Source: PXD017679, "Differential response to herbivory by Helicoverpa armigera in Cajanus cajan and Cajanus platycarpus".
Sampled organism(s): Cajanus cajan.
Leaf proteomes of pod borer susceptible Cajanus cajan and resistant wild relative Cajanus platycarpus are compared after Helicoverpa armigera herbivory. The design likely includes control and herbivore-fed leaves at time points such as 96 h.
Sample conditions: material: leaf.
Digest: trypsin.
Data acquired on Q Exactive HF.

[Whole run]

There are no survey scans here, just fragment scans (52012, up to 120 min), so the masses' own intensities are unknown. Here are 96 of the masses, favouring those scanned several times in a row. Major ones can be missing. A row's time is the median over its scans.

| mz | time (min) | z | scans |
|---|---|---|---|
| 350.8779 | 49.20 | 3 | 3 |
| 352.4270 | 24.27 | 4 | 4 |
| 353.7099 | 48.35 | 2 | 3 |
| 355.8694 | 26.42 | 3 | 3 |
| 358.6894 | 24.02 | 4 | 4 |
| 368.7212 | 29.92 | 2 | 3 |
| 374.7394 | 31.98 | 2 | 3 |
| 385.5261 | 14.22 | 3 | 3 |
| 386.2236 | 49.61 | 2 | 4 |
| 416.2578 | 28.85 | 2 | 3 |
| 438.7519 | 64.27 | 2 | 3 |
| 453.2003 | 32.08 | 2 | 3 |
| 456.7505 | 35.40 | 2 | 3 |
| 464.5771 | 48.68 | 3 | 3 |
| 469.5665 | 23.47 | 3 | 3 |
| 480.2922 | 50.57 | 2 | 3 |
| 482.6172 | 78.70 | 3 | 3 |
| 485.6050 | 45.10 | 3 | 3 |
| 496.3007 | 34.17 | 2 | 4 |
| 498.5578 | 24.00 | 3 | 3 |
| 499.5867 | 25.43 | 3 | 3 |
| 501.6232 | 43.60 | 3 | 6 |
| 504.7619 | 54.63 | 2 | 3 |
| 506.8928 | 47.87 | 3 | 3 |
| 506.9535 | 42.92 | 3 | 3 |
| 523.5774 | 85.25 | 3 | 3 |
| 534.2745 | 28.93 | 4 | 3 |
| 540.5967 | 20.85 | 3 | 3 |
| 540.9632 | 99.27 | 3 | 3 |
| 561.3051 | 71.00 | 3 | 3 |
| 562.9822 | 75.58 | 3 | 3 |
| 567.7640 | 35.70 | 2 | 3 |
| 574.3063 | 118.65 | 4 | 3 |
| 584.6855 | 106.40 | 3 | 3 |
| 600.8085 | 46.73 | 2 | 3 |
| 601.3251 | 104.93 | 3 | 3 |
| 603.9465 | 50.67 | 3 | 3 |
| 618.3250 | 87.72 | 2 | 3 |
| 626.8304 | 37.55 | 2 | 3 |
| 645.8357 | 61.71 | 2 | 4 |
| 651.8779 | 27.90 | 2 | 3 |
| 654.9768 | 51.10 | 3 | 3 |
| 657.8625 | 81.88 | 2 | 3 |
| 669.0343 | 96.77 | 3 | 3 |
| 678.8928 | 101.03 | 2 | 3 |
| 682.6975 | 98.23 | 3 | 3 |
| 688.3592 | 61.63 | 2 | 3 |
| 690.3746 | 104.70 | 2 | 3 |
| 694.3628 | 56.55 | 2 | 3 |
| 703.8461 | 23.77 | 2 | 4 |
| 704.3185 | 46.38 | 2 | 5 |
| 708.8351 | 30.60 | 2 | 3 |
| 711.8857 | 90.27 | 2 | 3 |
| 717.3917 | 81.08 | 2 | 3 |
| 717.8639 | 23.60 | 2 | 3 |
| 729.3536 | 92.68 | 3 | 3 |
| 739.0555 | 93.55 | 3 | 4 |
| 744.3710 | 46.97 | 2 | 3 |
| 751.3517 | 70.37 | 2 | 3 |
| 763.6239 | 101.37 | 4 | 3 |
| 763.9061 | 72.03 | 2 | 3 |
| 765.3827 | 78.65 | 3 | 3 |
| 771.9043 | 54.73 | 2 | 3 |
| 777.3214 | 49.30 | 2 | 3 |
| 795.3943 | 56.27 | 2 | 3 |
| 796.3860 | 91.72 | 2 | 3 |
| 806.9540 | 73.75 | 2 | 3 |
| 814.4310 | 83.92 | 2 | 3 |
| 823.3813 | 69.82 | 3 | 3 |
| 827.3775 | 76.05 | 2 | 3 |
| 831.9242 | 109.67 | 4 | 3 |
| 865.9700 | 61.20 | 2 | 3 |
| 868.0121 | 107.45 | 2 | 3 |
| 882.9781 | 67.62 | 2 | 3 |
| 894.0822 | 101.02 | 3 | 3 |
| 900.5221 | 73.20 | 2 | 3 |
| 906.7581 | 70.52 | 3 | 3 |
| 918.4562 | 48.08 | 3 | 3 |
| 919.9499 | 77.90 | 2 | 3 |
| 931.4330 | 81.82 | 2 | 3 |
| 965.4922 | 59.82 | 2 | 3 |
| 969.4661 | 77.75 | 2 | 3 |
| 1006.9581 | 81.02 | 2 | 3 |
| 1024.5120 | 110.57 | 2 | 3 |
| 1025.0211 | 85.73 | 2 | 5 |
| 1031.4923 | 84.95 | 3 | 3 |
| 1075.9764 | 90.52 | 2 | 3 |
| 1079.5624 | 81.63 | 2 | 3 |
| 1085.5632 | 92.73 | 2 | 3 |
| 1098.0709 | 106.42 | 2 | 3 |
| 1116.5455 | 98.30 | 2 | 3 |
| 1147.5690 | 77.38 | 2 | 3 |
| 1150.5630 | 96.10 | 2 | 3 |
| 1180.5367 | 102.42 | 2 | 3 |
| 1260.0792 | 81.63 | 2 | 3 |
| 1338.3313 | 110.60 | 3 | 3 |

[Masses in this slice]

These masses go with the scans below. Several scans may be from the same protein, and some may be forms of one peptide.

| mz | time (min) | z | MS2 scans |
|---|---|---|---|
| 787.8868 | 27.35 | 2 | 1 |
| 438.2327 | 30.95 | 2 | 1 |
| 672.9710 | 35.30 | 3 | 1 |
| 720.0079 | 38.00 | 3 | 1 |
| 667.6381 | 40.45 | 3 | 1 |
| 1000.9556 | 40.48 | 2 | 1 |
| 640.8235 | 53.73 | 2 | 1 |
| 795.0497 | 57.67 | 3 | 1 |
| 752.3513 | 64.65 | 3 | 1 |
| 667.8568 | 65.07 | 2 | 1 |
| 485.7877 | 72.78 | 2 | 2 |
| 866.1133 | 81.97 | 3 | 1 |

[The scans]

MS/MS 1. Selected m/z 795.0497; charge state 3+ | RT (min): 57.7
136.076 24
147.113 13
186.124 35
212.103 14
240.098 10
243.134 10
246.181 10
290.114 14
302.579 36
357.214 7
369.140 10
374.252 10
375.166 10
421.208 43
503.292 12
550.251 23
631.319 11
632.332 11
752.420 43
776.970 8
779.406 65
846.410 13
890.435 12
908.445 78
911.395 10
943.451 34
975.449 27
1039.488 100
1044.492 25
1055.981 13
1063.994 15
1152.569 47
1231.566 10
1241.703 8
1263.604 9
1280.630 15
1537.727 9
Proposed peptide: AGKPNYSQEQQLMEFEEARK
Match confidence: 99%
Competing matches: none close
Protein: Uncharacterized protein (KK1_033808, A0A151RQ57)
Fragment ions:
| m/z | ion |
|---|---|
| 136.076 | immonium Y |
| 147.113 | y1 |
| 186.124 | int(GK) |
| 212.103 | int(PN) |
| 374.252 | y3 |
| 375.166 | int(PNY) |
| 503.292 | y4 |
| 631.319 | b6 |
| 632.332 | y5 |
| 779.406 | y6 |
| 846.410 | b8 |
| 890.435 | y7-H2O |
| 908.445 | y7 |
| 975.449 | b9 |
| 1039.488 | y8 |
| 1063.994 | y17(2+) |
| 1152.569 | y9 |
| 1231.566 | b11 |
| 1263.604 | y10-NH3 |
| 1280.630 | y10 |
| 1537.727 | y12 |

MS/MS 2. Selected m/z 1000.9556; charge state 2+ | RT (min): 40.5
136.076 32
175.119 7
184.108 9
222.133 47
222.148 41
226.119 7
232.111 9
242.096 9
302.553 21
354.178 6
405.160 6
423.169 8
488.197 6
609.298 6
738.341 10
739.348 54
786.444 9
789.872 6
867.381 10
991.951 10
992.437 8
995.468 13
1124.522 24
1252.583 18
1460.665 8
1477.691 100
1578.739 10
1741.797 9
Proposed peptide: QMYTPQQEKEEYEAAR
Match confidence: 99%
Competing matches: none close
Protein: Uncharacterized protein (KK1_033808, A0A151RQ57)
Fragment ions:
| m/z | ion |
|---|---|
| 136.076 | immonium Y |
| 175.119 | y1 |
| 226.119 | int(PQ) |
| 232.111 | a2 |
| 242.096 | b2-H2O |
| 354.178 | int(PQQ) |
| 405.160 | b3-H2O |
| 423.169 | b3 |
| 609.298 | y5 |
| 738.341 | y6 |
| 739.348 | y12(2+) |
| 789.872 | y13(2+) |
| 867.381 | y7 |
| 991.951 | parent-H2O(2+) |
| 992.437 | parent-NH3(2+) |
| 1124.522 | y9 |
| 1252.583 | y10 |
| 1460.665 | y12-NH3 |
| 1477.691 | y12 |
| 1578.739 | y13 |
| 1741.797 | y14 |

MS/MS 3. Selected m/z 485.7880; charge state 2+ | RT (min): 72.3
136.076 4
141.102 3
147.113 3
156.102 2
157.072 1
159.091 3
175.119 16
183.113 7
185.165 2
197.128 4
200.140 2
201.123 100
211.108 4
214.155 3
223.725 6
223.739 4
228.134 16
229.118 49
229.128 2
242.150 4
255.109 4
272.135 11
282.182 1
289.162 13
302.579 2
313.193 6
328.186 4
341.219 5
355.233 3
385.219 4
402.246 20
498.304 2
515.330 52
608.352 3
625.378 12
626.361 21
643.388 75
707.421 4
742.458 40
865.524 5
Proposed peptide: DLVQLINR
Match confidence: 99%
Competing matches: none close
Protein: Uncharacterized protein (KK1_033808, A0A151RQ57)
Fragment ions:
| m/z | ion |
|---|---|
| 175.119 | y1 |
| 200.140 | int(VQ-CO) |
| 201.123 | a2 |
| 211.108 | b2-H2O |
| 214.155 | int(QL-CO) |
| 228.134 | int(VQ) |
| 229.118 | b2 |
| 242.150 | int(QL) |
| 272.135 | y2-NH3 |
| 289.162 | y2 |
| 328.186 | b3 |
| 341.219 | int(LVQ) |
| 355.233 | int(QLI) |
| 385.219 | y3-NH3 |
| 402.246 | y3 |
| 498.304 | y4-NH3 |
| 515.330 | y4 |
| 626.361 | y5-NH3 |
| 643.388 | y5 |
| 742.458 | y6 |

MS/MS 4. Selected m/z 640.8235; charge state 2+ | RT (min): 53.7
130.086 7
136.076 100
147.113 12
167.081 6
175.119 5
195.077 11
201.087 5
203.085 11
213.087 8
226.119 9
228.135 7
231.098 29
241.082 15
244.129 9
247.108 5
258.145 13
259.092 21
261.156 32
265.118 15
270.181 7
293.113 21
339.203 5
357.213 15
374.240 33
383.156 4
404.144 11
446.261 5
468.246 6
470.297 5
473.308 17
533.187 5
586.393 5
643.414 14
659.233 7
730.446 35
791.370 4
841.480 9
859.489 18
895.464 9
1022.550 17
Proposed peptide: EEYESGLVLNK
Match confidence: 99%
Competing matches: none close
Protein: Uncharacterized protein (KK1_033808, A0A151RQ57)
Fragment ions:
| m/z | ion |
|---|---|
| 130.086 | y1-NH3 |
| 136.076 | immonium Y |
| 147.113 | y1 |
| 228.135 | int(LN) |
| 231.098 | a2 |
| 241.082 | b2-H2O |
| 244.129 | y2-NH3 |
| 258.145 | int(SGL) |
| 259.092 | b2 |
| 261.156 | y2 |
| 265.118 | int(EY-CO) |
| 270.181 | int(GLV) |
| 293.113 | int(EY) |
| 357.213 | y3-NH3 |
| 374.240 | y3 |
| 404.144 | b3-H2O |
| 473.308 | y4 |
| 533.187 | b4-H2O |
| 586.393 | y5 |
| 643.414 | y6 |
| 730.446 | y7 |
| 841.480 | y8-H2O |
| 859.489 | y8 |
| 1022.550 | y9 |

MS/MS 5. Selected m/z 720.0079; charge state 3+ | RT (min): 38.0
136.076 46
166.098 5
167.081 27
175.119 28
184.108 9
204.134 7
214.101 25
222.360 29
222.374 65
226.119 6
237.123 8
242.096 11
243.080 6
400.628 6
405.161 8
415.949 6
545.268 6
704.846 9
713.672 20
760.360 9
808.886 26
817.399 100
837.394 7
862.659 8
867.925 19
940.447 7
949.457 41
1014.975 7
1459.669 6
Proposed peptide: QMYTPQQEKEEYEAARR as its M+1 isotope
Match confidence: 90%
Competing matches: none close
Protein: Uncharacterized protein (KK1_033808, A0A151RQ57)
Fragment ions:
| m/z | ion |
|---|---|
| 136.076 | immonium Y |
| 175.119 | y1 |
| 226.119 | int(PQ) |
| 242.096 | b2-H2O |
| 243.080 | b2-NH3 |
| 405.161 | b3-H2O |
| 704.846 | y11(2+) |
| 713.672 | parent-H2O(3+) |
| 760.360 | y12-NH3(2+) |
| 808.886 | y13-NH3(2+) |
| 817.399 | y13(2+) |
| 867.925 | y14(2+) |
| 940.447 | y15-H2O(2+) |
| 949.457 | y15(2+) |
| 1014.975 | y16(2+) |

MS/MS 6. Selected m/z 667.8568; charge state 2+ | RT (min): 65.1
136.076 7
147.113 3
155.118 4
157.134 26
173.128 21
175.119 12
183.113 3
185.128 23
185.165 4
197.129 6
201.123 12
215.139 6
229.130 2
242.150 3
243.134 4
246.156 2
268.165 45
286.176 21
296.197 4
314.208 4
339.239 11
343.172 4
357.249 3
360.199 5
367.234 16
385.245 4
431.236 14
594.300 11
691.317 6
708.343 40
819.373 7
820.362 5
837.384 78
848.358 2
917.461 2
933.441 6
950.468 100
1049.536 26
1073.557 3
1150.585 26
Proposed peptide: ALTVIENYANAR
Match confidence: 99%
Competing matches: none close
Protein: Uncharacterized protein (KK1_033808, A0A151RQ57)
Fragment ions:
| m/z | ion |
|---|---|
| 136.076 | immonium Y |
| 157.134 | a2 |
| 173.128 | int(TV-CO) |
| 175.119 | y1 |
| 183.113 | int(TV-H2O) |
| 185.128 | b2 |
| 197.129 | int(LT-H2O) |
| 201.123 | int(TV) |
| 215.139 | int(LT) |
| 229.130 | y2-NH3 |
| 243.134 | int(IE) |
| 246.156 | y2 |
| 268.165 | b3-H2O |
| 286.176 | b3 |
| 296.197 | int(LTV-H2O) |
| 314.208 | int(LTV) |
| 343.172 | y3-NH3 |
| 357.249 | a4 |
| 360.199 | y3 |
| 367.234 | b4-H2O |
| 385.245 | b4 |
| 431.236 | y4 |
| 594.300 | y5 |
| 691.317 | y6-NH3 |
| 708.343 | y6 |
| 819.373 | y7-H2O |
| 820.362 | y7-NH3 |
| 837.384 | y7 |
| 933.441 | y8-NH3 |
| 950.468 | y8 |
| 1049.536 | y9 |
| 1150.585 | y10 |

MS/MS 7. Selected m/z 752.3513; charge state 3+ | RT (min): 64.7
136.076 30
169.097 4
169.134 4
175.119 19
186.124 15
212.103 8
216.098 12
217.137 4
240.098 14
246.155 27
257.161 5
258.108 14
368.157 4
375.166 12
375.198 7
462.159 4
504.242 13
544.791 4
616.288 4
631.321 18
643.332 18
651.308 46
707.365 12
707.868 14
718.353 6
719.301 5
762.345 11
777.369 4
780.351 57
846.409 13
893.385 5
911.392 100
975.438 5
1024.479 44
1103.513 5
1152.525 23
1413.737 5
Against scan 1, this peptide measures about 128.10 Da lighter. Recurring here: scan 1's b6 and b8. Moved by the same mass: that scan's y3 to 246.155 (y2 here), y4 to 375.198 (y3 here), y5 to 504.242 (y4 here), y6 to 651.308 (y5 here), y7 to 780.351 (y6 here).
Proposed peptide: AGKPNYSQEQQLMEFEEAR
Match confidence: 99%
Competing matches: none close
Protein: Uncharacterized protein (KK1_033808, A0A151RQ57)
Fragment ions:
| m/z | ion |
|---|---|
| 136.076 | immonium Y |
| 169.097 | b4-NH3(2+) |
| 175.119 | y1 |
| 186.124 | int(GK) |
| 212.103 | int(PN) |
| 216.098 | int(SQ) |
| 240.098 | int(QE-H2O) |
| 246.155 | y2 |
| 257.161 | b3 |
| 258.108 | int(QE) |
| 375.166 | int(PNY) |
| 375.198 | y3 |
| 504.242 | y4 |
| 616.288 | b11(2+) |
| 631.321 | b6 |
| 651.308 | y5 |
| 718.353 | b7 |
| 719.301 | int(PNYSQE) |
| 762.345 | y6-H2O |
| 780.351 | y6 |
| 846.409 | b8 |
| 893.385 | y7-H2O |
| 911.392 | y7 |
| 1024.479 | y8 |
| 1103.513 | b10 |
| 1152.525 | y9 |

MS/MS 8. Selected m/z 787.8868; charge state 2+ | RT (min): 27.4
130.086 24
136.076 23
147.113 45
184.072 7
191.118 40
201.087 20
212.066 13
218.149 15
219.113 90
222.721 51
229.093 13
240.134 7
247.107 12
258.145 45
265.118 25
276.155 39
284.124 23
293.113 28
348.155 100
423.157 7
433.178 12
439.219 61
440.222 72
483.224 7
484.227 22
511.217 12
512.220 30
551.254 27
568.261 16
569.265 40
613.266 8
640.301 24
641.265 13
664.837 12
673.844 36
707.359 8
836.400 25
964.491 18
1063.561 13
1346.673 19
Proposed peptide: NNPADVKESSVSEAK
Match confidence: 99%
Competing matches: none close
Protein: Uncharacterized protein (KK1_033808, A0A151RQ57)
Fragment ions:
| m/z | ion |
|---|---|
| 130.086 | y1-NH3 |
| 147.113 | y1 |
| 212.066 | b2-NH3 |
| 218.149 | y2 |
| 229.093 | b2 |
| 284.124 | int(PAD) |
| 664.837 | y13-H2O(2+) |
| 673.844 | y13(2+) |
| 707.359 | y7 |
| 836.400 | y8 |
| 964.491 | y9 |
| 1063.561 | y10 |
| 1346.673 | y13 |

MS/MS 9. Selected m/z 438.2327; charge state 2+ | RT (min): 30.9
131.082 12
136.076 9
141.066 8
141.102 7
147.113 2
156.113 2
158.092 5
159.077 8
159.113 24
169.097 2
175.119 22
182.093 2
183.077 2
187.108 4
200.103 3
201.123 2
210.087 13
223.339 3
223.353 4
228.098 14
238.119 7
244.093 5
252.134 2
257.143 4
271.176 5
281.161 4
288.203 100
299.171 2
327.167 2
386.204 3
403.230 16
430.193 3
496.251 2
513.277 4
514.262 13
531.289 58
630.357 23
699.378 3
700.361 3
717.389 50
Proposed peptide: GTSVQDLR
Match confidence: 99%
Competing matches: none close
Protein: Uncharacterized protein (KK1_033808, A0A151RQ57)
Fragment ions:
| m/z | ion |
|---|---|
| 131.082 | a2 |
| 141.066 | b2-H2O |
| 158.092 | y1-NH3 |
| 159.077 | b2 |
| 159.113 | int(SV-CO) |
| 169.097 | int(SV-H2O) |
| 175.119 | y1 |
| 187.108 | int(SV) |
| 228.098 | b3-H2O |
| 244.093 | int(QD) |
| 257.143 | y4-H2O(2+) |
| 271.176 | y2-NH3 |
| 288.203 | y2 |
| 327.167 | b4-H2O |
| 386.204 | y3-NH3 |
| 403.230 | y3 |
| 430.193 | int(SVQD) |
| 513.277 | y4-H2O |
| 514.262 | y4-NH3 |
| 531.289 | y4 |
| 630.357 | y5 |
| 699.378 | y6-H2O |
| 700.361 | y6-NH3 |
| 717.389 | y6 |

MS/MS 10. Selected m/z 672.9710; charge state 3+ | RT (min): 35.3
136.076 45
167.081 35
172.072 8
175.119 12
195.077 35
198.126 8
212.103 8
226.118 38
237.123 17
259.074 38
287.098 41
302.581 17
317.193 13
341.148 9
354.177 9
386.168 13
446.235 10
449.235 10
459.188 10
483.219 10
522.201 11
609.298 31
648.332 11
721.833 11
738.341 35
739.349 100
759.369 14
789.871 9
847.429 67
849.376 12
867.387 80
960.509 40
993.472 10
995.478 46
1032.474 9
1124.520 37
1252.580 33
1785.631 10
Relative to scan 2, the neutral mass is about 15.99 Da heavier. Recurring here: that scan's y1, y5, y6, y7, y9, y10, y12(2+) and y13(2+).
Proposed peptide: QM[+15.9949]YTPQQEKEEYEAAR
Match confidence: 99%
Competing matches: none close
Protein: Uncharacterized protein (KK1_033808, A0A151RQ57)
Fragment ions:
| m/z | ion |
|---|---|
| 136.076 | immonium Y |
| 175.119 | y1 |
| 212.103 | b2-CH4SO |
| 226.118 | int(PQ) |
| 259.074 | b2-NH3 |
| 317.193 | y3 |
| 354.177 | int(PQQ) |
| 386.168 | int(QQE) |
| 446.235 | y4 |
| 483.219 | int(PQQE) |
| 522.201 | b4-H2O |
| 609.298 | y5 |
| 738.341 | y6 |
| 739.349 | y12(2+) |
| 789.871 | y13(2+) |
| 849.376 | y7-H2O |
| 867.387 | y7 |
| 995.478 | y8 |
| 1124.520 | y9 |
| 1252.580 | y10 |

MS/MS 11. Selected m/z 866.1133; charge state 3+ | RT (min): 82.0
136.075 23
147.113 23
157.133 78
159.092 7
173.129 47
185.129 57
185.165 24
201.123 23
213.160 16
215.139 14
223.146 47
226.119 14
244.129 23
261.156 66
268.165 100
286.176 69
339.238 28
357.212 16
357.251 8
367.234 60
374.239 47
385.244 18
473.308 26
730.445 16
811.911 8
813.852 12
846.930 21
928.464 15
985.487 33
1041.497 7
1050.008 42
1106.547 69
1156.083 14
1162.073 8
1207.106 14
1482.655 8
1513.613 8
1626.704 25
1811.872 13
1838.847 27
Against scan 6, the neutral mass is about 1261.62 Da heavier. Shared peaks include scan 6's b2, b3 and b4.
Proposed peptide: ALTVIENYANAREEYESGLVLNK
Match confidence: 99%
Competing matches: none close
Protein: Uncharacterized protein (KK1_033808, A0A151RQ57)
Fragment ions:
| m/z | ion |
|---|---|
| 136.075 | immonium Y |
| 147.113 | y1 |
| 157.133 | a2 |
| 173.129 | int(TV-CO) |
| 185.129 | b2 |
| 185.165 | int(VI-CO) |
| 201.123 | int(TV) |
| 213.160 | int(VI) |
| 215.139 | int(LT) |
| 244.129 | y2-NH3 |
| 261.156 | y2 |
| 268.165 | b3-H2O |
| 286.176 | b3 |
| 357.212 | y3-NH3 |
| 357.251 | a4 |
| 367.234 | b4-H2O |
| 374.239 | y3 |
| 385.244 | b4 |
| 473.308 | y4 |
| 730.445 | y7 |
| 846.930 | y15(2+) |
| 928.464 | y16(2+) |
| 985.487 | y17(2+) |
| 1041.497 | y18-NH3(2+) |
| 1050.008 | y18(2+) |
| 1106.547 | y19(2+) |
| 1156.083 | y20(2+) |

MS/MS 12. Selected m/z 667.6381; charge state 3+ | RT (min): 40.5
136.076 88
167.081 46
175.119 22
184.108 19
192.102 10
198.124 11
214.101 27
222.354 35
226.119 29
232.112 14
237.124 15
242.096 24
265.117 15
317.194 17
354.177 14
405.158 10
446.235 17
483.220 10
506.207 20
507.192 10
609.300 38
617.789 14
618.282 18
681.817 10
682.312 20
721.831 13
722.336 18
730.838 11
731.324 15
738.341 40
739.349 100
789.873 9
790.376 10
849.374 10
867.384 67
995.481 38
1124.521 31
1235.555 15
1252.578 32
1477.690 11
Same neutral mass as scan 2, at another charge and at about the same time. Recurring here: that scan's y5, y6, y7, y9, y10, y12, y12(2+) and y13(2+).
Proposed peptide: QMYTPQQEKEEYEAAR
Match confidence: 99%
Competing matches: none close
Protein: Uncharacterized protein (KK1_033808, A0A151RQ57)
Fragment ions:
| m/z | ion |
|---|---|
| 136.076 | immonium Y |
| 175.119 | y1 |
| 198.124 | int(PQ-CO) |
| 226.119 | int(PQ) |
| 232.112 | a2 |
| 237.124 | int(YT-CO) |
| 242.096 | b2-H2O |
| 265.117 | int(YT) |
| 317.194 | y3 |
| 354.177 | int(PQQ) |
| 405.158 | b3-H2O |
| 446.235 | y4 |
| 483.220 | int(PQQE) |
| 506.207 | b4-H2O |
| 507.192 | b4-NH3 |
| 609.300 | y5 |
| 617.789 | y10-H2O(2+) |
| 618.282 | y10-NH3(2+) |
| 681.817 | y11-H2O(2+) |
| 682.312 | y11-NH3(2+) |
| 730.838 | y12-NH3(2+) |
| 731.324 | b6-H2O |
| 738.341 | y6 |
| 739.349 | y12(2+) |
| 789.873 | y13(2+) |
| 790.376 | y13(2+) isotope |
| 849.374 | y7-H2O |
| 867.384 | y7 |
| 995.481 | y8 |
| 1124.521 | y9 |
| 1235.555 | y10-NH3 |
| 1252.578 | y10 |
| 1477.690 | y12 |

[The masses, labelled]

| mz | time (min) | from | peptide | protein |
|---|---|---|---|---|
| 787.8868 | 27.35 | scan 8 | NNPADVKESSVSEAK | Uncharacterized protein (A0A151RQ57) |
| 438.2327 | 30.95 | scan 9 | GTSVQDLR | Uncharacterized protein (A0A151RQ57) |
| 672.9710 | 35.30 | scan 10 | QM[+15.9949]YTPQQEKEEYEAAR | Uncharacterized protein (A0A151RQ57) |
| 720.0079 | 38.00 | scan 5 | QMYTPQQEKEEYEAARR as its M+1 isotope | Uncharacterized protein (A0A151RQ57) |
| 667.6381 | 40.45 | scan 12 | QMYTPQQEKEEYEAAR | Uncharacterized protein (A0A151RQ57) |
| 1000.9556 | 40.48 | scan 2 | QMYTPQQEKEEYEAAR | Uncharacterized protein (A0A151RQ57) |
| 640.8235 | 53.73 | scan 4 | EEYESGLVLNK | Uncharacterized protein (A0A151RQ57) |
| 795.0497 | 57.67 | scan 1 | AGKPNYSQEQQLMEFEEARK | Uncharacterized protein (A0A151RQ57) |
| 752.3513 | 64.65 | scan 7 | AGKPNYSQEQQLMEFEEAR | Uncharacterized protein (A0A151RQ57) |
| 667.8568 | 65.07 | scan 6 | ALTVIENYANAR | Uncharacterized protein (A0A151RQ57) |
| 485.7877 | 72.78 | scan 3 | DLVQLINR | Uncharacterized protein (A0A151RQ57) |
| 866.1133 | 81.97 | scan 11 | ALTVIENYANAREEYESGLVLNK | Uncharacterized protein (A0A151RQ57) |

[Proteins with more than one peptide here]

- Scans 1, 2, 3, 4, 5, 6, 7, 8, 9, 10, 11 and 12: 10 peptides of Uncharacterized protein (KK1_033808, A0A151RQ57). These scans cover residues 229-245, 254-261, 268-282, 316-335, 384-391 and 407-429 of its 1472 residues.